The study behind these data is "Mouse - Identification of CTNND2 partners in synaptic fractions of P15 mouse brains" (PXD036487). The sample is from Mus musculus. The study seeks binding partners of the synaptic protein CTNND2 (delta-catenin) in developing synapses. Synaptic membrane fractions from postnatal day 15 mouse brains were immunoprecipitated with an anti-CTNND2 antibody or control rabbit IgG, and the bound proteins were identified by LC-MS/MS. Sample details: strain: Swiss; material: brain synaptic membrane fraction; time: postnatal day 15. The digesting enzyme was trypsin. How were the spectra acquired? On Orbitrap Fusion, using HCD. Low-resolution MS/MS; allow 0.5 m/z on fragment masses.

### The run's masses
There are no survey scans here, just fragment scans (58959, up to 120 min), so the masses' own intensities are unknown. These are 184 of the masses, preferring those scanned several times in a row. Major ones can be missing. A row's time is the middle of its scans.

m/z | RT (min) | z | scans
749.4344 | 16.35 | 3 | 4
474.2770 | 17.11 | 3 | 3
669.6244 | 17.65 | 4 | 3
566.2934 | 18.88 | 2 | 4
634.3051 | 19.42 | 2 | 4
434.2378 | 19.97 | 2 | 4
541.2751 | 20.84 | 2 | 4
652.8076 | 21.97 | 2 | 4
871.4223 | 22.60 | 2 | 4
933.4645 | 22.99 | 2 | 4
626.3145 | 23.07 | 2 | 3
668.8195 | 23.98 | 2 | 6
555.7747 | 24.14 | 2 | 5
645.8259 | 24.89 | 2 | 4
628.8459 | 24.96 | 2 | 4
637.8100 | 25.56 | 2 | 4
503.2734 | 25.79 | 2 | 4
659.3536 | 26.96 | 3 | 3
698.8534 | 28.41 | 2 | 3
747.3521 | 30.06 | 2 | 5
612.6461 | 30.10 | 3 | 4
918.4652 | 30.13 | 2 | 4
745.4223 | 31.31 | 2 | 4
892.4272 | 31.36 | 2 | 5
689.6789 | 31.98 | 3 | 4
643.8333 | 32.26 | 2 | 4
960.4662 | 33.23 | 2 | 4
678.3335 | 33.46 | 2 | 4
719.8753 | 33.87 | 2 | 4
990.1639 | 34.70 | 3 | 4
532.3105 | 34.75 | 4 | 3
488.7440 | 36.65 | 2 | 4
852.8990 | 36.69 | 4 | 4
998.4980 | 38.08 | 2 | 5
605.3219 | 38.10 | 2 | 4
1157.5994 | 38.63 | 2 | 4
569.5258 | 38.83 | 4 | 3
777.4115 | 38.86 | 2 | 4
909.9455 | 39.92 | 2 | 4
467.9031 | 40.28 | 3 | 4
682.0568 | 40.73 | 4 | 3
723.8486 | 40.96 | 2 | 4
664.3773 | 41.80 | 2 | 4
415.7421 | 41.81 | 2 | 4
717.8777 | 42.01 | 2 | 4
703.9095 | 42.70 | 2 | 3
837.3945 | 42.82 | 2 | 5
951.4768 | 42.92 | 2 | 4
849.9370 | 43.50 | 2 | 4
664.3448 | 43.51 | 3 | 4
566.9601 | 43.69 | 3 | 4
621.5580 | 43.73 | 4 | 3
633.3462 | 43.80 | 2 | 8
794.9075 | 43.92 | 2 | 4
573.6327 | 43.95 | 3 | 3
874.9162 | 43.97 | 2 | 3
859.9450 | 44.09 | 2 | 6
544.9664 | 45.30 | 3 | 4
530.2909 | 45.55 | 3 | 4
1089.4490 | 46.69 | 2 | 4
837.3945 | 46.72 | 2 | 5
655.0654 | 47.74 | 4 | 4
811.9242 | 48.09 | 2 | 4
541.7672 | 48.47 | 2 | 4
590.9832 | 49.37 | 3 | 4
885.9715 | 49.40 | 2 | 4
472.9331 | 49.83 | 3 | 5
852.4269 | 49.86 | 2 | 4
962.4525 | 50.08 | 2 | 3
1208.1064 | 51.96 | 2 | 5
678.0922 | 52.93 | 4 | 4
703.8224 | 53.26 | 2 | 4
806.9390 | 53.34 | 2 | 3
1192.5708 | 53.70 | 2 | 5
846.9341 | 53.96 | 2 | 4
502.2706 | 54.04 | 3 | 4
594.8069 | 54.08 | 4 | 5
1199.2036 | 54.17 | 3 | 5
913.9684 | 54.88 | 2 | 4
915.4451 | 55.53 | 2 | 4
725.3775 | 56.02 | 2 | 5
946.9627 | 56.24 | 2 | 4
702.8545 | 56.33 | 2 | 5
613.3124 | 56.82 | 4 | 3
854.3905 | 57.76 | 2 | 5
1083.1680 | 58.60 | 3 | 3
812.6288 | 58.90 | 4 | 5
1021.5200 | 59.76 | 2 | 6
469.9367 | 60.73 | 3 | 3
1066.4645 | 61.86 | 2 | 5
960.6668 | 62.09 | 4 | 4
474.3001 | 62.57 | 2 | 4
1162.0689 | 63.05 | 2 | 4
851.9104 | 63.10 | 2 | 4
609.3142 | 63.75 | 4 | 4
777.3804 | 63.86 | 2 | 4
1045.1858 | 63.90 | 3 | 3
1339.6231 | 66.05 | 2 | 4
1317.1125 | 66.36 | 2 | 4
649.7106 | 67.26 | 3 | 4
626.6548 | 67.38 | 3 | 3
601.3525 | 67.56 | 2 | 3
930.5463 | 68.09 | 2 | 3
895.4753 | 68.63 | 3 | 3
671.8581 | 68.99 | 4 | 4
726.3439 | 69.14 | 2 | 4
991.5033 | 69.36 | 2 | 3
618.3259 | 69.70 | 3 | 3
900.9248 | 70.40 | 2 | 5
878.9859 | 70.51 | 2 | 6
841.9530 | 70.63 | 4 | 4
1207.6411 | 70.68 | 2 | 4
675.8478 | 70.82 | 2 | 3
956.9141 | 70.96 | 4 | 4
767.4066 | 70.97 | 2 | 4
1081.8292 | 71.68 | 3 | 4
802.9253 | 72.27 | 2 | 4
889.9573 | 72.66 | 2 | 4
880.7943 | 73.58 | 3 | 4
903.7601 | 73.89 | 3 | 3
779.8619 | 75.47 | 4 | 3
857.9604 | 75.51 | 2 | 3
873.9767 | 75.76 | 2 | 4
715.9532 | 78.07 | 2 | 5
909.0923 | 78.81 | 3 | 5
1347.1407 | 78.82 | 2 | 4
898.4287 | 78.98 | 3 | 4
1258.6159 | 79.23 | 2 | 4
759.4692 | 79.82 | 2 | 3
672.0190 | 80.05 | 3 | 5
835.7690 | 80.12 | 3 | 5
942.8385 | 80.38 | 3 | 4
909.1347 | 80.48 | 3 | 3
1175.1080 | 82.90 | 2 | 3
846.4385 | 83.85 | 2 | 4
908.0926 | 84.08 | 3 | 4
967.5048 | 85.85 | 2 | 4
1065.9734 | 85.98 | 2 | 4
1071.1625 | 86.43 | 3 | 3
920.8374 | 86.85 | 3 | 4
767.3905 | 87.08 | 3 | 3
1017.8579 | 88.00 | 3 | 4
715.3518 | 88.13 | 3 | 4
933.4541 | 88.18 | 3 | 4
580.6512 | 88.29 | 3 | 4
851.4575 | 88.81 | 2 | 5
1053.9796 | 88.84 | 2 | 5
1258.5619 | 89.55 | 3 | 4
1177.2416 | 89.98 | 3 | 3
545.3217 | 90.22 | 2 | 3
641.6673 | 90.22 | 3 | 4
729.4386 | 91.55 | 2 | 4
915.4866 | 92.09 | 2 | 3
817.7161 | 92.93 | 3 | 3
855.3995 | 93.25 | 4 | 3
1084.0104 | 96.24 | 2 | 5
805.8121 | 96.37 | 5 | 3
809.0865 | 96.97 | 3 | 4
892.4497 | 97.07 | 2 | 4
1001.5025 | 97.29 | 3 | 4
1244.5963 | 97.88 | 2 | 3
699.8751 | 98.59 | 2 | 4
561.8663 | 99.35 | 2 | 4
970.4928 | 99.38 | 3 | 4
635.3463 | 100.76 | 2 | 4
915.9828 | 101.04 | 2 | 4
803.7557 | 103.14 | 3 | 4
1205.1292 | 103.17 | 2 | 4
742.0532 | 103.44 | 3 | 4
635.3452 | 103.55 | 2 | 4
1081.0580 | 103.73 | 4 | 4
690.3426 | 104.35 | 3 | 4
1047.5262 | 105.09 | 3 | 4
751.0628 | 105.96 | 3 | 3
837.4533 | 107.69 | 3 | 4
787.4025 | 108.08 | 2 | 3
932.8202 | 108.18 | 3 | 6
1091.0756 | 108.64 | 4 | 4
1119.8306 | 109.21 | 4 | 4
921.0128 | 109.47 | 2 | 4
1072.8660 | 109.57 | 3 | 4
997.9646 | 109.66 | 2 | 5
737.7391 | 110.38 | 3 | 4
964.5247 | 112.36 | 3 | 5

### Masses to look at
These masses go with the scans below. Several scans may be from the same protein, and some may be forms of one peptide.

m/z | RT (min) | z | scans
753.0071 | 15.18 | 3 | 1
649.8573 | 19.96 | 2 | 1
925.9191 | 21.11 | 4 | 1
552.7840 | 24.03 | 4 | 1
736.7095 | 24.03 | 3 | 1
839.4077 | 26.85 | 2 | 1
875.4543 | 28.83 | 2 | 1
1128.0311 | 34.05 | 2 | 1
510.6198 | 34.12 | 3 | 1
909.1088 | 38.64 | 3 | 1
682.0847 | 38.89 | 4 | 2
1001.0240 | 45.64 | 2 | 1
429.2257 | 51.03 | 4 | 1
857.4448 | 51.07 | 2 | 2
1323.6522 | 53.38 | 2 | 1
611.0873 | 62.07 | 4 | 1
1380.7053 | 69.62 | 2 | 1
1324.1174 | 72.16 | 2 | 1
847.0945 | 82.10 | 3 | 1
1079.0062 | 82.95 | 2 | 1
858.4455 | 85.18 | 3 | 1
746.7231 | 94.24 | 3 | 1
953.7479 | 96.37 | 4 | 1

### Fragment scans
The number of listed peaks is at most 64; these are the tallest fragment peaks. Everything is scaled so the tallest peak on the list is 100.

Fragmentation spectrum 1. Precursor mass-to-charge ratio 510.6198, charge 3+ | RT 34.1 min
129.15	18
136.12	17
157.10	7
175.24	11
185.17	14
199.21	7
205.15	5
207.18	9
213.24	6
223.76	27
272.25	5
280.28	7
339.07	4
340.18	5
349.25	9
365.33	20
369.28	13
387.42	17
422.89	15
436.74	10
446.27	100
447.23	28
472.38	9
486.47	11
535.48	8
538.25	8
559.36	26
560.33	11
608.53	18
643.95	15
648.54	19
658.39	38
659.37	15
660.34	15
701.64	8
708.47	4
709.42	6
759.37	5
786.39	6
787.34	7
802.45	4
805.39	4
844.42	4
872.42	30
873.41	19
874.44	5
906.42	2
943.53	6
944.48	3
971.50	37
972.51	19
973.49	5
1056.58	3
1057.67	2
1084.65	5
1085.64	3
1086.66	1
Leading candidate: AYSRPTPVVLPSSR, probability 99%
Peaks accounted for: 136.12 is immonium Y, 157.10 is y1-18, 175.24 is y1 or y3(2+), 207.18 is a2, 223.76 is y4(2+), 280.28 is y5(2+), 349.25 is y3, 387.42 is b7(2+), 436.74 is b8(2+), 446.27 is y4, 447.23 is y4+i, 486.47 is b9(2+), 559.36 is y5, 560.33 is y5+i, 648.54 is y12(2+), 658.39 is y6, 872.42 is b8, 873.41 is b8+i, 971.50 is b9, 972.51 is b9+i, 1084.65 is b10, 1085.64 is b10+i

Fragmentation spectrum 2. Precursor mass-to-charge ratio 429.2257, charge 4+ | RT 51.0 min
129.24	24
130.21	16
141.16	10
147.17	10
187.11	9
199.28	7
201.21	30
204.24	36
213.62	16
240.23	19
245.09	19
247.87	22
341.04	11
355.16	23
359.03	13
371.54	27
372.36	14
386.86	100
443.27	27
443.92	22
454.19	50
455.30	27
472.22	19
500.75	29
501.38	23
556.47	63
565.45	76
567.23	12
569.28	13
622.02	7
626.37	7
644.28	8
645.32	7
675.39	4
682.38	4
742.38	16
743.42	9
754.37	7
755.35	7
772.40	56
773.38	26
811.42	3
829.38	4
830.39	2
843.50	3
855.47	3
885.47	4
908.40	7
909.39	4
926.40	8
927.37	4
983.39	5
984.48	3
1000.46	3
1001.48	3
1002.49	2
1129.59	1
Leading candidate: EKDVLEDIPRWEGK, probability 99%
Peaks accounted for: 147.17 is y1, 187.11 is b3(2+) or y2-17, 204.24 is y2, 240.23 is b2-18, 355.16 is b3-18, 386.86 is y6(2+), 443.27 is y7(2+), 454.19 is b4-18, 472.22 is b4, 500.75 is y8(2+), 556.47 is y9-18(2+), 565.45 is y9(2+), 567.23 is b5-18, 622.02 is y10(2+), 675.39 is y5, 682.38 is b11-18(2+), 754.37 is y6-18, 772.40 is y6, 773.38 is y6+i, 811.42 is b7-18, 829.38 is b7, 830.39 is b7+i, 885.47 is y7, 1000.46 is y8, 1129.59 is y9

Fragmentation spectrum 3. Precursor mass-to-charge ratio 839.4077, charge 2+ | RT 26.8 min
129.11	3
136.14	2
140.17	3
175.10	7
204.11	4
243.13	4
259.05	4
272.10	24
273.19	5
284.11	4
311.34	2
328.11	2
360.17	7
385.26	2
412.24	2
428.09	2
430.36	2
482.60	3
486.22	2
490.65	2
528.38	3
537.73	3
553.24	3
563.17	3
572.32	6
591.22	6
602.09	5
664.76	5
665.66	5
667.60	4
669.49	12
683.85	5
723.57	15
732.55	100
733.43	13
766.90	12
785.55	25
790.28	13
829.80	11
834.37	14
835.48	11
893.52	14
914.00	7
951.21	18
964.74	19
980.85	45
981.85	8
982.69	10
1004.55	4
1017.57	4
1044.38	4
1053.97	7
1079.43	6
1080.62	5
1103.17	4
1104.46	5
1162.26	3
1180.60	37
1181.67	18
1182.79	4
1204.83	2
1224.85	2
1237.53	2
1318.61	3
Leading candidate: VDPGETSVGTYPDKGR, probability 99%
Peaks accounted for: 136.14 is immonium Y, 175.10 is y1, 284.11 is a3, 360.17 is y3, 572.32 is y5, 683.85 is y13(2+), 723.57 is y14-18(2+), 732.55 is y14(2+), 785.55 is b8, 790.28 is y15(2+), 893.52 is y8, 1180.60 is y11, 1181.67 is y11+i, 1318.61 is b13

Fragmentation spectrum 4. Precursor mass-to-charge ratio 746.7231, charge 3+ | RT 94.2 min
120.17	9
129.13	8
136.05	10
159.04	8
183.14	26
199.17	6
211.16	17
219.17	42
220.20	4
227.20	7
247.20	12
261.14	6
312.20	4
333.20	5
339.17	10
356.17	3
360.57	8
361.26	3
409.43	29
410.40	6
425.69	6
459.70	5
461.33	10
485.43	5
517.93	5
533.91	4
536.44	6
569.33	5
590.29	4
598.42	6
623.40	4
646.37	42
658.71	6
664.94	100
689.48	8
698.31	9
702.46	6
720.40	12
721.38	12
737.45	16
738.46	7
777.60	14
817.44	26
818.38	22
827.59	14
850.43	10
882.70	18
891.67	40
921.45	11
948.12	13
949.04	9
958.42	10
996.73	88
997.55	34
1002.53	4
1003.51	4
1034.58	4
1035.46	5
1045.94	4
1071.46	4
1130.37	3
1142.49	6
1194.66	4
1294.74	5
Leading candidate: FVPIQTEEMELAIFEKWK, probability 99%
Peaks accounted for: 120.17 is immonium F, 129.13 is y1-18, 159.04 is immonium W, 219.17 is a2, 247.20 is b2, 333.20 is y2, 461.33 is y3, 517.93 is y8(2+), 590.29 is y4, 664.94 is y16(3+), 720.40 is y5-17, 737.45 is y5, 738.46 is y5+i, 827.59 is y13(2+), 850.43 is y6, 882.70 is y14-18(2+), 891.67 is y14(2+), 921.45 is y7, 948.12 is y15(2+), 996.73 is y16(2+), 1034.58 is y8, 1294.74 is y10

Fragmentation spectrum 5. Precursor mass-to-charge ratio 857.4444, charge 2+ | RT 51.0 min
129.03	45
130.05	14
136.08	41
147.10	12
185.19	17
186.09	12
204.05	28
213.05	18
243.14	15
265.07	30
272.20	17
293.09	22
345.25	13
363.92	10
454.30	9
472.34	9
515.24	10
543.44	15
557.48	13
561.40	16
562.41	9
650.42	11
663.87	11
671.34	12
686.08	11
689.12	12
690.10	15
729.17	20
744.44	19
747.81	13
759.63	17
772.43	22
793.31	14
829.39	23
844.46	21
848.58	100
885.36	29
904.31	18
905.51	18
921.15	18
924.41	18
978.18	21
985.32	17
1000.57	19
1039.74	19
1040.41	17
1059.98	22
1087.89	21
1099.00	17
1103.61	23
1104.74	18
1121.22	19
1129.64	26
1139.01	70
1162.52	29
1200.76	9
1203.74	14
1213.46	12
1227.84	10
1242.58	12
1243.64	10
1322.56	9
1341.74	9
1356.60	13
The same neutral mass as scan 2, at another charge and at about the same time. The peaks in common include that scan's b4, b7, y1, y2, y6, y7, y8 and y9.
Leading candidate: EKDVLEDIPRWEGK, probability 99%
Peaks accounted for: 129.03 is y1-18, 147.10 is y1, 204.05 is y2, 345.25 is a3, 454.30 is b4-18, 472.34 is b4, 557.48 is a5, 671.34 is y11(2+), 729.17 is y12(2+), 772.43 is y6, 829.39 is b7, 848.58 is prec-18(2+), 885.36 is y7, 924.41 is b8-18, 1000.57 is y8, 1039.74 is b9, 1129.64 is y9, 1242.58 is y10, 1243.64 is y10+i, 1341.74 is y11

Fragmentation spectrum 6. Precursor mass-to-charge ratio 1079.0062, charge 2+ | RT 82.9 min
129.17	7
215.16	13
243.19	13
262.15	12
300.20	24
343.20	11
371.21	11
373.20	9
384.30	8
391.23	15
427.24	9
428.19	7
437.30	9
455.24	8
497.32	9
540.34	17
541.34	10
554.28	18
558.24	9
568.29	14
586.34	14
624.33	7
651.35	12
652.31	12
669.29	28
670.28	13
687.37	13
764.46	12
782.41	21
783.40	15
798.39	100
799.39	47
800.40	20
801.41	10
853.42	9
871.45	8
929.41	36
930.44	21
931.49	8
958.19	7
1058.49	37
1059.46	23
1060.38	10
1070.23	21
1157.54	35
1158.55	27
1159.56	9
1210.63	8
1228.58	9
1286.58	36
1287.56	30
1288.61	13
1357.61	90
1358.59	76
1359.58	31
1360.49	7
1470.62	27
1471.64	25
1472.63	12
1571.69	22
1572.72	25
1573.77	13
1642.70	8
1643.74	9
Leading candidate: LEGAGSATIAEVEMPFYEDK, probability 99%
Peaks accounted for: 129.17 is y1-18, 215.16 is a2, 243.19 is b2, 262.15 is y2, 300.20 is b3, 343.20 is a4, 371.21 is b4, 373.20 is y3-18, 391.23 is y3, 428.19 is b5, 497.32 is b6-18, 554.28 is y4, 558.24 is a7, 568.29 is b7-18, 586.34 is b7, 669.29 is b8-18, 670.28 is b8-18+i, 687.37 is b8, 782.41 is b9-18, 798.39 is y6, 799.39 is y6+i, 800.40 is b9, 801.41 is b9+i, 853.42 is b10-18, 871.45 is b10, 929.41 is y7, 930.44 is y7+i, 958.19 is y18(2+), 1058.49 is y8, 1059.46 is y8+i, 1070.23 is prec-18(2+), 1157.54 is y9, 1158.55 is y9+i, 1210.63 is b13-18, 1228.58 is b13, 1286.58 is y10, 1287.56 is y10+i, 1357.61 is y11, 1358.59 is y11+i, 1470.62 is y12, 1471.64 is y12+i, 1571.69 is y13, 1572.72 is y13+i, 1642.70 is y14, 1643.74 is y14+i

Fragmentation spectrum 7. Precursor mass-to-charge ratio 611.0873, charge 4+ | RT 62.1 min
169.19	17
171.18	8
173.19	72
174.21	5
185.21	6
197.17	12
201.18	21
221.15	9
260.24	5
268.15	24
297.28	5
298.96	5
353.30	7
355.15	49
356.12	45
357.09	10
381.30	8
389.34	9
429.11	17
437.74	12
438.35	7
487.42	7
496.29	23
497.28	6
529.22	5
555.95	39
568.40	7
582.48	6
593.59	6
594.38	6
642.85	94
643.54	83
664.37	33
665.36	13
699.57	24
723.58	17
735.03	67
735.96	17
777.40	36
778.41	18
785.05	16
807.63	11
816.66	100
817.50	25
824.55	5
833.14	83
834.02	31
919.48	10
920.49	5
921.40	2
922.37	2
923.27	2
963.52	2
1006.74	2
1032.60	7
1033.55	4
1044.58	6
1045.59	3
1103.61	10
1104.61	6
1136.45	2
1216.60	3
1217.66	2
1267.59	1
Leading candidate: SHSALPALPVAIPGSAETRLPNSR, probability 99%
Peaks accounted for: 197.17 is a2, 297.28 is b6(2+), 389.34 is b8(2+), 437.74 is b9(2+), 496.29 is b5, 497.28 is b5+i, 555.95 is y16(3+), 568.40 is y5-18, 594.38 is y11(2+), 642.85 is y12(2+), 664.37 is b7, 665.36 is b7+i, 699.57 is y13(2+), 735.03 is y14(2+), 777.40 is b8, 778.41 is b8+i, 833.14 is y16(2+), 919.48 is b19-18(2+), 1044.58 is b11, 1045.59 is b11+i

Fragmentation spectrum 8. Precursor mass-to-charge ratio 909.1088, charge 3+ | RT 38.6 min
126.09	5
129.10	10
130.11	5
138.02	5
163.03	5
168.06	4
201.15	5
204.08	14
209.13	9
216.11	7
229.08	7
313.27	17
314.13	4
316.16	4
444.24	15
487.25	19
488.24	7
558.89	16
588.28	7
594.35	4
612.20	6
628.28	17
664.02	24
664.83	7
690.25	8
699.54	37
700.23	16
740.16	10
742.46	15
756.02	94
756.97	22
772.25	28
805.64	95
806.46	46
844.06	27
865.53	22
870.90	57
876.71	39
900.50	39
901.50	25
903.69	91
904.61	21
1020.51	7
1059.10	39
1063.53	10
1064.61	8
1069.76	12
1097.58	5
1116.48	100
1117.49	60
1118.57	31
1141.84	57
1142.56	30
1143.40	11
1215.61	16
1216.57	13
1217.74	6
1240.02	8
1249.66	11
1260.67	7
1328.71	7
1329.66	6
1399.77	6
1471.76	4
Leading candidate: MPSKPGEDFEHAALVPDTSKTPQDK, probability 99%
Peaks accounted for: 129.10 is y1-18, 201.15 is a2, 229.08 is b2, 316.16 is b3, 444.24 is b4, 487.25 is y4, 488.24 is y4+i, 558.89 is y10(2+), 588.28 is y5, 628.28 is b11(2+), 664.02 is b12(2+), 690.25 is b13-18(2+), 699.54 is b13(2+), 700.23 is y13(2+), 756.02 is b14(2+), 805.64 is b15(2+), 865.53 is y24(3+), 1069.76 is b20(2+), 1116.48 is y10, 1117.49 is y10+i, 1141.84 is y21(2+), 1215.61 is y11, 1216.57 is y11+i, 1328.71 is y12, 1329.66 is y12+i, 1399.77 is y13

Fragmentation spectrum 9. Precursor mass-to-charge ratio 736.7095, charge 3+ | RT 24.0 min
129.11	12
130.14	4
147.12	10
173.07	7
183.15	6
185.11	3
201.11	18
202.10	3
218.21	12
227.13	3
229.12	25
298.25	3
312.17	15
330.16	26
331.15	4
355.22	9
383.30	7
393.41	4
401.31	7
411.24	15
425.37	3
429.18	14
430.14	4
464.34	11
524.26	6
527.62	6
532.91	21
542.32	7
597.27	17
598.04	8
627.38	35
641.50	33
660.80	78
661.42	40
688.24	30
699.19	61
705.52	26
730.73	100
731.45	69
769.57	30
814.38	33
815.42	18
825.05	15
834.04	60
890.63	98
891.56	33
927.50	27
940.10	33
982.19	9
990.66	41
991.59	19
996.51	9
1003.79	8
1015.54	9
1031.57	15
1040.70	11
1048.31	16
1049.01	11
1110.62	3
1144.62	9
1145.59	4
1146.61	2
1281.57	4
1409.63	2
Leading candidate: LDTVLEKSEEHIDSKEHAK, probability 99%
Peaks accounted for: 129.11 is y1-18, 147.12 is y1, 201.11 is a2 or y2-17, 218.21 is y2, 229.12 is b2, 312.17 is b3-18, 330.16 is b3, 355.22 is y3, 401.31 is a4, 411.24 is b4-18, 429.18 is b4, 430.14 is b4+i, 464.34 is y8(2+), 532.91 is y9(2+), 542.32 is b5, 597.27 is y10(2+), 627.38 is y16(3+), 641.50 is b11(2+), 660.80 is y17(3+), 688.24 is b18(3+), 699.19 is y18(3+) or y6, 705.52 is y12(2+), 730.73 is prec-18(3+), 769.57 is y13(2+), 814.38 is y7, 815.42 is y7+i, 825.05 is y14-18(2+), 834.04 is y14(2+), 890.63 is y15(2+), 927.50 is y8, 940.10 is y16(2+), 990.66 is y17(2+), 1015.54 is b9, 1031.57 is b18(2+), 1048.31 is y18(2+), 1144.62 is b10, 1145.59 is b10+i, 1281.57 is b11, 1409.63 is y12

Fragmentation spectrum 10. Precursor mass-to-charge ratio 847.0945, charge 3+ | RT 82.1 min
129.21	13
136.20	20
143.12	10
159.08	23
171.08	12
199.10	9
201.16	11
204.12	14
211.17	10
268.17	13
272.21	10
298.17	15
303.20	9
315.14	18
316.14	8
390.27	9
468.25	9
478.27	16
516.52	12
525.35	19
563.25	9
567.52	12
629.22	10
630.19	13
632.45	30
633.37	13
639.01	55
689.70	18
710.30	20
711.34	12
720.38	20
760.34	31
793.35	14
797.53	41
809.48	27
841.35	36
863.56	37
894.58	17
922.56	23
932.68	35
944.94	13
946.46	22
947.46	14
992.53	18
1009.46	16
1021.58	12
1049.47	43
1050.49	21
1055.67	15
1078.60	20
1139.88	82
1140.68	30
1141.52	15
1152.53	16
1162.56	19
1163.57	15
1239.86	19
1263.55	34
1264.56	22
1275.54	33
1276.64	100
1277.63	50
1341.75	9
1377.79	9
Leading candidate: ARDGNDYSLGLTPTGVLVFEGETK, probability 90%
Peaks accounted for: 136.20 is immonium Y, 211.17 is b2-17, 315.14 is a3 or b6(2+), 525.35 is b10(2+), 563.25 is y5, 629.22 is b6, 632.45 is b12(2+), 639.01 is y12(2+), 689.70 is y13(2+), 710.30 is y6, 711.34 is y6+i, 760.34 is b15(2+), 809.48 is y7 or b16(2+), 841.35 is prec-18(3+), 922.56 is y8, 992.53 is b9, 1021.58 is y9, 1049.47 is b10, 1050.49 is b10+i, 1078.60 is y10, 1162.56 is b11, 1163.57 is b11+i, 1263.55 is b12, 1264.56 is b12+i, 1276.64 is y12, 1277.63 is y12+i, 1377.79 is y13

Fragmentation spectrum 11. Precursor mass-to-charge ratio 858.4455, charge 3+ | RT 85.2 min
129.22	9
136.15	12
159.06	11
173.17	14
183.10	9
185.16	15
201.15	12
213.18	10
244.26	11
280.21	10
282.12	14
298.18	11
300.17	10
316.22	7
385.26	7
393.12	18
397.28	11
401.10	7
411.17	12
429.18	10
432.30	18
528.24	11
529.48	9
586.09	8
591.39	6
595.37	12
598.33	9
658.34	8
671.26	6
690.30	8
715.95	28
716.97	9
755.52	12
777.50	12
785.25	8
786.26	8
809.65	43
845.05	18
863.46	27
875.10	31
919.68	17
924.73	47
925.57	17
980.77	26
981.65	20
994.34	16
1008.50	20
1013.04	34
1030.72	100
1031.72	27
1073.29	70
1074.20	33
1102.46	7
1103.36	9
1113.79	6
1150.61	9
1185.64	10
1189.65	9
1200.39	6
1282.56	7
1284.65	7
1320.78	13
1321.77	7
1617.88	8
Leading candidate: (pyro)-QSTEPSIVMPSIGLSAEPPAPKEPK, probability 99%
Peaks accounted for: 129.22 is y1-18, 244.26 is y2, 282.12 is b3-18, 300.17 is b3, 401.10 is a4, 411.17 is b4-18, 429.18 is b4, 432.30 is y8(2+), 595.37 is b6-18, 598.33 is y5, 715.95 is y21(3+), 809.65 is y16(2+), 863.46 is y8, 875.10 is y17(2+), 924.73 is y18(2+), 1073.29 is y21(2+), 1150.61 is y11, 1320.78 is y13, 1321.77 is y13+i, 1617.88 is y16

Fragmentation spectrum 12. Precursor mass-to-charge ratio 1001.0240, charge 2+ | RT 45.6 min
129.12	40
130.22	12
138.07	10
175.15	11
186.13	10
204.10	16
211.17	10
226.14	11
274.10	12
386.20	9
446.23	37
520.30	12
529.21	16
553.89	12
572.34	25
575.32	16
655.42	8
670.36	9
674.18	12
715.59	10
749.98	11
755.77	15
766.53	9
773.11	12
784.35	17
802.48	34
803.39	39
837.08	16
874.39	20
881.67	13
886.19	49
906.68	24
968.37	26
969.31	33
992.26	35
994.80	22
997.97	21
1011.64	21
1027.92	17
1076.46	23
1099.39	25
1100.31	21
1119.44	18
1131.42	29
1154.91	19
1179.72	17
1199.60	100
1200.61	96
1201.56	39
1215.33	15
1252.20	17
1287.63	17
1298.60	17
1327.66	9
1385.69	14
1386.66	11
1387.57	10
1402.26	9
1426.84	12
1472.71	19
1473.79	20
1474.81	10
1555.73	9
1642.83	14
Leading candidate: TEKGLSSVPEVAEVEPTTK, probability 99%
Peaks accounted for: 129.12 is y1-18, 446.23 is y4, 529.21 is b5, 575.32 is y5, 784.35 is b8-18, 802.48 is b8, 803.39 is y7, 874.39 is y8, 886.19 is y17(2+), 992.26 is prec-18(2+), 1199.60 is y11, 1200.61 is y11+i, 1298.60 is y12, 1327.66 is b13, 1385.69 is y13, 1386.66 is y13+i, 1426.84 is b14, 1472.71 is y14, 1473.79 is y14+i, 1555.73 is b15, 1642.83 is y16

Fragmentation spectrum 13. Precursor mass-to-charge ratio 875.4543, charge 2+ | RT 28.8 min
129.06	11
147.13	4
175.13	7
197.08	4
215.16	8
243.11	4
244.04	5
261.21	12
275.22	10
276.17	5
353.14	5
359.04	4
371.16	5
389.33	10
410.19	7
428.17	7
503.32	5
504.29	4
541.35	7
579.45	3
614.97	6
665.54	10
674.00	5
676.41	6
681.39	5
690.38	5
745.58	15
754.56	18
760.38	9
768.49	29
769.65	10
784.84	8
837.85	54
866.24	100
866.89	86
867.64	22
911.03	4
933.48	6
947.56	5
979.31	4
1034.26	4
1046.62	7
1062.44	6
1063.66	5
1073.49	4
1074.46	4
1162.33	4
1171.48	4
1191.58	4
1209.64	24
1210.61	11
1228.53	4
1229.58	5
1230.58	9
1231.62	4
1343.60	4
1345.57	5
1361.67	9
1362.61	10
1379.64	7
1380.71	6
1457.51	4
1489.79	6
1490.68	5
Leading candidate: EIQGLFEEKTADKNK, probability 99%
Peaks accounted for: 129.06 is y1-18, 147.13 is y1, 215.16 is a2, 243.11 is b2, 261.21 is y2, 353.14 is b3-18, 371.16 is b3, 389.33 is y3, 410.19 is b4-18, 428.17 is b4, 504.29 is y4, 541.35 is b5, 676.41 is y6, 690.38 is y12(2+), 745.58 is b13(2+) or y13-18(2+), 754.56 is y13(2+), 866.24 is prec-18(2+), 933.48 is y8, 1046.62 is a9, 1062.44 is y9, 1074.46 is b9, 1191.58 is y10-18, 1209.64 is y10, 1210.61 is y10+i, 1229.58 is b11-17, 1343.60 is b12-18, 1361.67 is b12, 1362.61 is y12-17, 1379.64 is y12, 1380.71 is y12+i

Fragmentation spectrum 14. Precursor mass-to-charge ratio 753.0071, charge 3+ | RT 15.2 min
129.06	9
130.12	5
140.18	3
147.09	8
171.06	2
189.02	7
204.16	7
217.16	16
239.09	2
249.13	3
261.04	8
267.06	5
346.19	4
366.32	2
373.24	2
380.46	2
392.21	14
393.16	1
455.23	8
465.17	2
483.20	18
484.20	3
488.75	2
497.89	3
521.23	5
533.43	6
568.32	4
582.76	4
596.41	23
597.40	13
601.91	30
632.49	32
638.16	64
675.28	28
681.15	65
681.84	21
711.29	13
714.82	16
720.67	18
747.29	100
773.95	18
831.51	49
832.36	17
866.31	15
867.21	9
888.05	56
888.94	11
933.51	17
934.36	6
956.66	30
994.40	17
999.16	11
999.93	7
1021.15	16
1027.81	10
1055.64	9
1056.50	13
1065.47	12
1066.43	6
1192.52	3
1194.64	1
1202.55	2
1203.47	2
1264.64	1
Leading candidate: SEEHIDSKEHAKESEEMGGK, probability 99%
Peaks accounted for: 129.06 is y1-18, 147.09 is y1, 189.02 is a2, 204.16 is y2, 217.16 is b2, 261.04 is y3, 346.19 is b3, 392.21 is y4, 393.16 is y4+i, 483.20 is b4, 484.20 is b4+i, 497.89 is y9(2+), 521.23 is y5, 533.43 is y10(2+), 568.32 is a5, 596.41 is b5, 601.91 is y11(2+), 632.49 is b11(2+), 638.16 is y17(3+), 681.15 is y18(3+), 711.29 is b6, 747.29 is prec-18(3+), 773.95 is y14(2+), 831.51 is y15(2+), 866.31 is y8, 867.21 is y8+i, 888.05 is y16(2+), 933.51 is b16(2+), 956.66 is y17(2+), 994.40 is y9, 999.16 is b17(2+), 1021.15 is y18(2+), 1027.81 is b18(2+), 1055.64 is b9, 1065.47 is y10, 1066.43 is y10+i, 1192.52 is b10, 1202.55 is y11, 1203.47 is y11+i

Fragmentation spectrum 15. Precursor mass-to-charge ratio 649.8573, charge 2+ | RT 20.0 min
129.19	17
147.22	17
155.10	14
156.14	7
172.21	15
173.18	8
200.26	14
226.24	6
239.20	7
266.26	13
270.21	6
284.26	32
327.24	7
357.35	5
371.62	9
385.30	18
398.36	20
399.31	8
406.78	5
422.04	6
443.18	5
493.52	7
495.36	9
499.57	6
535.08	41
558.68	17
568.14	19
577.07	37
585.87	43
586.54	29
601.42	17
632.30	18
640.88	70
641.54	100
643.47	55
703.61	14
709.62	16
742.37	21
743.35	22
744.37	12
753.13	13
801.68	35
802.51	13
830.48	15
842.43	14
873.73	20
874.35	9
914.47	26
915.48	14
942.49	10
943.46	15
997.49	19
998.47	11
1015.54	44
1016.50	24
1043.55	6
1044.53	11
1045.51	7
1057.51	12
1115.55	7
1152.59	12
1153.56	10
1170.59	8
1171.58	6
Leading candidate: VTREDSLLTHK, probability 99%
Peaks accounted for: 129.19 is y1-18, 147.22 is y1, 266.26 is y2-18, 284.26 is y2, 357.35 is b3, 385.30 is y3, 577.07 is b10(2+), 601.42 is b5, 640.88 is prec-18(2+), 801.68 is b7, 802.51 is b7+i, 914.47 is b8, 915.48 is b8+i, 942.49 is y8, 1015.54 is b9, 1016.50 is b9+i, 1152.59 is b10, 1153.56 is b10+i

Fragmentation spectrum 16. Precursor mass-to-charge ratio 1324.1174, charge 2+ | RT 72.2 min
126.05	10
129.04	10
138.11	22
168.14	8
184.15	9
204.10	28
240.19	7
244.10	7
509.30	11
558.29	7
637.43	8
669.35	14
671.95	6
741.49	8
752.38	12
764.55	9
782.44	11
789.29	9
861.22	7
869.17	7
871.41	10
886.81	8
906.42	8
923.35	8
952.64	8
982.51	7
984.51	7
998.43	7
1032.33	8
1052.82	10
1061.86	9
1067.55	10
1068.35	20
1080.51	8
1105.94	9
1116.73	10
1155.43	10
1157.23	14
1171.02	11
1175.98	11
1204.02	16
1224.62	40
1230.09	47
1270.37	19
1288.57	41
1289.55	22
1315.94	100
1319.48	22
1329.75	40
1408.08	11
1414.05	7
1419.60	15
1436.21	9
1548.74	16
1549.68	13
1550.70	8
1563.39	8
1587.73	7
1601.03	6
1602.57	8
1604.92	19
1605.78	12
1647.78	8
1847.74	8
Against scan 6, this peptide measures about 490.22 Da heavier. The peaks in common include that scan's b10. Moved by the same mass: that scan's y2 to 752.38 (y7 here), y6 to 1288.57 (y11 here), y7 to 1419.60 (y12 here), y8 to 1548.74 (y13 here), y9 to 1647.78 (y14 here).
Leading candidate: LEGAGSATIAEVEMPFYEDKSGMSK, probability 90%
Peaks accounted for: 129.04 is y1-18, 509.30 is y5, 558.29 is a7, 637.43 is y6, 669.35 is b8-18, 752.38 is y7, 782.44 is b9-18, 871.41 is b10, 982.51 is b11-18, 1288.57 is y11, 1289.55 is y11+i, 1315.94 is prec-17(2+), 1419.60 is y12, 1548.74 is y13, 1549.68 is y13+i, 1647.78 is y14, 1847.74 is y16

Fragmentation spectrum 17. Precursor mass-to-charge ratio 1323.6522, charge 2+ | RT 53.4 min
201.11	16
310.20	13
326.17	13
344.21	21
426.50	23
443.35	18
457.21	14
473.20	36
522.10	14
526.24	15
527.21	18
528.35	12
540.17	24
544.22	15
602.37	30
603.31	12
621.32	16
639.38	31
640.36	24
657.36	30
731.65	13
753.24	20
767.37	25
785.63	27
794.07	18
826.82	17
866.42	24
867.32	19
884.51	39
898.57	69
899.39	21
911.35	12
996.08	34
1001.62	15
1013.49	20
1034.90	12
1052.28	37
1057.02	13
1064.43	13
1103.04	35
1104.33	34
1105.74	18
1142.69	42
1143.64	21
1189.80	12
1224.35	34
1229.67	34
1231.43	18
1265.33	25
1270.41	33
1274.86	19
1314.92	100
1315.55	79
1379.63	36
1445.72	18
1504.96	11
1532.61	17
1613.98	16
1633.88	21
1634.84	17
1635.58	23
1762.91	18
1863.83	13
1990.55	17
Leading candidate: VTGGQTIQVETSSESPFPAKEYYK, probability 99%
Peaks accounted for: 201.11 is b2, 310.20 is y2, 443.35 is b5, 473.20 is y3, 526.24 is b6-18, 527.21 is b6-17, 544.22 is b6, 602.37 is y4, 603.31 is y4+i, 639.38 is b7-18, 657.36 is b7, 767.37 is b8-18, 785.63 is b8, 866.42 is b9-18, 884.51 is b9, 898.57 is y7, 899.39 is y7+i, 1013.49 is b10, 1052.28 is y18(2+), 1103.04 is y19(2+), 1142.69 is y9, 1143.64 is y9+i, 1229.67 is y10, 1265.33 is y23-18(2+), 1314.92 is prec-18(2+), 1315.55 is prec-17(2+), 1445.72 is y12, 1633.88 is y14, 1634.84 is y14+i, 1762.91 is y15

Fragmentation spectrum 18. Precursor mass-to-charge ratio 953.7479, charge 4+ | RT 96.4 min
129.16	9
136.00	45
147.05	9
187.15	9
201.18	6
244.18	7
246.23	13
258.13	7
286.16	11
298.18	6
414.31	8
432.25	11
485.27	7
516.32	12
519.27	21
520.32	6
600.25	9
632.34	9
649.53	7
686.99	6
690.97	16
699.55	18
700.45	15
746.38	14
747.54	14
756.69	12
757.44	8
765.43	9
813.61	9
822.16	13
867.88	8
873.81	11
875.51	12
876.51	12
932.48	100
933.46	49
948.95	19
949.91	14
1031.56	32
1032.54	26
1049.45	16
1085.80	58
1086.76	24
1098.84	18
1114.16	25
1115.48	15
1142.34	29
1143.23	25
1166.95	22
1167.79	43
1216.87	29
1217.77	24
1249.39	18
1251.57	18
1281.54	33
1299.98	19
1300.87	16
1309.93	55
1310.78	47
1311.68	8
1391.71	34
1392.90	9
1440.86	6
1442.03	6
Leading candidate: ADKVADVSISEVTTLLGNVHSPVVEGYVGENISGEVK, probability 99%
Peaks accounted for: 129.16 is y1-18, 136.00 is immonium Y, 147.05 is y1, 187.15 is b2, 246.23 is y2, 298.18 is b3-17, 414.31 is b4, 432.25 is y4, 485.27 is b5, 516.32 is y10(2+), 519.27 is y5, 520.32 is y5+i, 600.25 is b6, 632.34 is y6, 690.97 is y13(2+), 746.38 is y7, 765.43 is b15(2+), 822.16 is b16(2+), 873.81 is b26(3+), 875.51 is y8, 932.48 is y9, 933.46 is y9+i, 1031.56 is y10, 1032.54 is y10+i, 1085.80 is y21(2+), 1098.84 is b32(3+), 1115.48 is b11, 1142.34 is y22(2+), 1166.95 is y34(3+) or b23(2+), 1216.87 is b24(2+), 1249.39 is y24(2+), 1251.57 is y12, 1281.54 is b25(2+), 1299.98 is y25(2+), 1309.93 is b26(2+), 1391.71 is b27(2+), 1440.86 is b28(2+)

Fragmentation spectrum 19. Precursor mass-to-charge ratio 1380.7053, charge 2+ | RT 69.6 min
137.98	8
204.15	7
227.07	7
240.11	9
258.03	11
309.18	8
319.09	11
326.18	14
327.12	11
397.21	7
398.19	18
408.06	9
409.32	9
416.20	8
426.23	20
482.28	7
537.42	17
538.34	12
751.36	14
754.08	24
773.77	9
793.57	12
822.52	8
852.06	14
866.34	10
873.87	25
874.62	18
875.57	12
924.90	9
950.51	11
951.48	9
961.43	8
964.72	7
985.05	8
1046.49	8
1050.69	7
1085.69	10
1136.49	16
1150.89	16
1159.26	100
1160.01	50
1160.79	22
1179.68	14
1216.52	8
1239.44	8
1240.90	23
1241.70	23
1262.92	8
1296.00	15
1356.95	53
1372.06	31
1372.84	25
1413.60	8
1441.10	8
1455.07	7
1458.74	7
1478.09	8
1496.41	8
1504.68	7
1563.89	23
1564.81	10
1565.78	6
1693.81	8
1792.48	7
Leading candidate: GLSSVPEVAEVEPTTKADQGLDFAATK, probability 90%
Peaks accounted for: 240.11 is b3-18, 258.03 is b3, 319.09 is y3, 416.20 is a5, 426.23 is b5-18, 537.42 is y5, 751.36 is b8-18, 950.51 is y9, 1050.69 is b11-18, 1136.49 is y11, 1159.26 is y22(2+), 1179.68 is b12-18, 1296.00 is y25(2+), 1372.06 is prec-18(2+), 1563.89 is y15, 1564.81 is y15+i

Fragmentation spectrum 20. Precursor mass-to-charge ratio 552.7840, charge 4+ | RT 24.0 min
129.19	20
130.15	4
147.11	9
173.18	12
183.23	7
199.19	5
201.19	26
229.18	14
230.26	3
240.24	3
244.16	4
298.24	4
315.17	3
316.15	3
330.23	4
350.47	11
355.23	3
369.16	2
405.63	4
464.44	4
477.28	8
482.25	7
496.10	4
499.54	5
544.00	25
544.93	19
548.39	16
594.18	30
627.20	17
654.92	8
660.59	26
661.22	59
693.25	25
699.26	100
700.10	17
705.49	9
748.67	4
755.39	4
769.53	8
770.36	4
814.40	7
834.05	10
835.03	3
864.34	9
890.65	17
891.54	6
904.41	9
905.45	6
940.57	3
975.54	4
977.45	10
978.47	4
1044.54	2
The same neutral mass as scan 9, at another charge and at about the same time. The peaks in common include that scan's y3, y7, y8(2+), y12(2+), y13(2+), y14(2+), y15(2+) and y16(3+).
Leading candidate: LDTVLEKSEEHIDSKEHAK, probability 99%
Peaks accounted for: 129.19 is y1-18, 147.11 is y1, 201.19 is a2 or y2-17, 229.18 is b2, 330.23 is b3, 350.47 is y6(2+), 355.23 is y3, 464.44 is y8(2+), 548.39 is prec-18(4+), 594.18 is y15(3+) or y5-18, 627.20 is y16(3+), 699.26 is y6, 700.10 is y6+i, 705.49 is y12(2+), 755.39 is b13(2+), 769.53 is y13(2+), 814.40 is y7, 834.05 is y14(2+), 890.65 is y15(2+)

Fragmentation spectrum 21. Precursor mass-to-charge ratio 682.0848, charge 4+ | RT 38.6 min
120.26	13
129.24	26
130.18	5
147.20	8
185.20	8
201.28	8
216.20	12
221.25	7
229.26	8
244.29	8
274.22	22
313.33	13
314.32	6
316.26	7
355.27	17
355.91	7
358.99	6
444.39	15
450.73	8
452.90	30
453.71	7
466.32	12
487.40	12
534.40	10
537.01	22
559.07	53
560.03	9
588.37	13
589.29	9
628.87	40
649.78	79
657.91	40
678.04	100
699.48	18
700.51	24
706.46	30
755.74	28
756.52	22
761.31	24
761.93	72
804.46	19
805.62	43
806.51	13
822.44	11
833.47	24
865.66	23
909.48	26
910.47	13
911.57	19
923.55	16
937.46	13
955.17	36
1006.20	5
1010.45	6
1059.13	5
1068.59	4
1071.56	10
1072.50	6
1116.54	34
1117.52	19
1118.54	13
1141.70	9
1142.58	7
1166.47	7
The same neutral mass as scan 8, in a different charge state and at about the same time. The peaks in common include that scan's b15(2+), y4, y5, y10, y10(2+), y13(2+), y21(2+) and y24(3+).
Leading candidate: MPSKPGEDFEHAALVPDTSKTPQDK, probability 99%
Peaks accounted for: 120.26 is immonium F, 147.20 is y1, 229.26 is b2, 316.26 is b3, 358.99 is y6(2+), 444.39 is b4, 452.90 is y8(2+), 487.40 is y4, 537.01 is y15(3+), 559.07 is y10(2+), 588.37 is y5, 700.51 is y13(2+), 804.46 is y15(2+) or y22(3+), 805.62 is b15(2+), 822.44 is b23(3+), 833.47 is y23(3+), 865.66 is y24(3+), 911.57 is b17(2+), 1116.54 is y10, 1117.52 is y10+i, 1141.70 is y21(2+)

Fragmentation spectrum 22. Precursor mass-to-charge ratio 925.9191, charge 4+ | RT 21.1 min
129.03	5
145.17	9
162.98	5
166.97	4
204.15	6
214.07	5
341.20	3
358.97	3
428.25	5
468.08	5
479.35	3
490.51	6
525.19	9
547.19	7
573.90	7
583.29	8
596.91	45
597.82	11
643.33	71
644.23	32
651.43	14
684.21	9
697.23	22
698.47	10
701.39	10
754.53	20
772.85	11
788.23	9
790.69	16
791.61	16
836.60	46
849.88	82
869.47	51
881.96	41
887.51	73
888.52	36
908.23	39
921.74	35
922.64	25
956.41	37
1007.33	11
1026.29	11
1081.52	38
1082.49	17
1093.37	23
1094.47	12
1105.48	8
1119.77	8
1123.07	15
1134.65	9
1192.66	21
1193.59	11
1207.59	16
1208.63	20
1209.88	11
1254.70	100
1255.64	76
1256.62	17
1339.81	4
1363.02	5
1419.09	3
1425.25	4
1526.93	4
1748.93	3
Leading candidate: RGSNASQYDNVPGGESEHGASAEEGPERTHPHSPR isolated at M+1, probability 90%
Peaks accounted for: 129.03 is a1, 214.07 is b2, 341.20 is y3-18, 358.97 is y3, 479.35 is y4-17, 490.51 is b9(2+), 547.19 is b10(2+), 596.91 is b11(2+), 651.43 is y18(3+), 684.21 is b7-17, 701.39 is b7, 908.23 is y17(2+), 1007.33 is b20(2+), 1093.37 is b10, 1094.47 is b10+i, 1192.66 is b11, 1193.59 is b11+i, 1254.70 is y24(2+), 1419.09 is y27(2+), 1748.93 is b17

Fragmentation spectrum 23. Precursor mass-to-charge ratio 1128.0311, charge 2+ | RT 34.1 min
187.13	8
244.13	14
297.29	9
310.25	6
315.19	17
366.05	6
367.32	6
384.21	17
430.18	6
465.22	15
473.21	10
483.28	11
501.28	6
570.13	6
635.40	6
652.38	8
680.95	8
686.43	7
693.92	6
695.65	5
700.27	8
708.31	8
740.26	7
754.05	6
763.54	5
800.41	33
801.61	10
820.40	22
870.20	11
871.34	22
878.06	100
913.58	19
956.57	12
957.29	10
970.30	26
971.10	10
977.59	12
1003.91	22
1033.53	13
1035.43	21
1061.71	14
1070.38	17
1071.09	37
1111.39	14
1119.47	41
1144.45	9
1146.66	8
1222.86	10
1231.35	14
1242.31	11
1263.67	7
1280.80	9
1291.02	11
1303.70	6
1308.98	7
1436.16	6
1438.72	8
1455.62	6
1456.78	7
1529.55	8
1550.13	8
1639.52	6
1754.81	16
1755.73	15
Leading candidate: SVGVSAPAGGQEAEGSAPTRSQDP, probability 90%
Peaks accounted for: 187.13 is b2, 244.13 is b3, 315.19 is a4, 430.18 is b5, 473.21 is a6, 483.28 is b6-18, 501.28 is b6, 652.38 is b8-17, 686.43 is y6-17, 708.31 is b9-18, 800.41 is y7, 801.61 is y7+i, 820.40 is y17-18(2+), 871.34 is y8, 878.06 is y18(2+), 913.58 is y19(2+), 1144.45 is y11, 1438.72 is b17-17, 1529.55 is y15, 1754.81 is y18, 1755.73 is y18+i

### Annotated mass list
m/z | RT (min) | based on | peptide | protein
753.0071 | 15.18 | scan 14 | SEEHIDSKEHAKESEEMGGK | Map2
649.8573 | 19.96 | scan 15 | VTREDSLLTHK | Epb41l5
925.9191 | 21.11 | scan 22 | RGSNASQYDNVPGGESEHGASAEEGPERTHPHSPR isolated at M+1 | Usp6nl
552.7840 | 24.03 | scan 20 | LDTVLEKSEEHIDSKEHAK | Map2
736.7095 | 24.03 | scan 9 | LDTVLEKSEEHIDSKEHAK | Map2
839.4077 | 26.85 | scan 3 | VDPGETSVGTYPDKGR | Ankle2
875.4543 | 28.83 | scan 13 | EIQGLFEEKTADKNK | Map2
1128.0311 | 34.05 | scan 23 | SVGVSAPAGGQEAEGSAPTRSQDP | Matk
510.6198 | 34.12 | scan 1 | AYSRPTPVVLPSSR | Usp6nl
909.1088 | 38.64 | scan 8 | MPSKPGEDFEHAALVPDTSKTPQDK | Map2
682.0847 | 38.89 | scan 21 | MPSKPGEDFEHAALVPDTSKTPQDK | Map2
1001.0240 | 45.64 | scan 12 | TEKGLSSVPEVAEVEPTTK | Map2
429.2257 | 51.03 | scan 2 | EKDVLEDIPRWEGK | Map2
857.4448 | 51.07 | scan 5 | EKDVLEDIPRWEGK | Map2
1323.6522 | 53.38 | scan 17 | VTGGQTIQVETSSESPFPAKEYYK | Map2
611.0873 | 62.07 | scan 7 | SHSALPALPVAIPGSAETRLPNSR | Usp6nl
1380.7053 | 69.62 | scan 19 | GLSSVPEVAEVEPTTKADQGLDFAATK | Map2
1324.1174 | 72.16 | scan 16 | LEGAGSATIAEVEMPFYEDKSGMSK | Map2
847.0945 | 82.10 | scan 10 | ARDGNDYSLGLTPTGVLVFEGETK | Epb41l5
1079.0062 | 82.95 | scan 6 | LEGAGSATIAEVEMPFYEDK | Map2
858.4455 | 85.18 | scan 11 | (pyro)-QSTEPSIVMPSIGLSAEPPAPKEPK | Map2
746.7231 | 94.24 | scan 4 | FVPIQTEEMELAIFEKWK | Epb41l5
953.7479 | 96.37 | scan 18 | ADKVADVSISEVTTLLGNVHSPVVEGYVGENISGEVK | Map2

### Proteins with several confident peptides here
- Scans 1, 7 and 22: 3 peptides of USP6 N-terminal-like protein (Usp6nl, Q80XC3). These scans cover residues 506-529, 542-576 and 673-686 of its 819 residues.
- Scans 2, 5, 6, 8, 9, 11, 12, 13, 14, 16, 17, 18, 19, 20 and 21: 12 peptides of Microtubule-associated protein 2 (Map2, P20357). These scans cover residues 184-208, 237-261, 292-305, 375-411, 530-569, 776-799, 962-988 and 1017-1046 of its 1828 residues.
- Scans 4, 10 and 15: 3 peptides of Band 4.1-like protein 5 (Epb41l5, Q8BGS1). These scans cover residues 189-206, 239-262 and 576-586 of its 731 residues.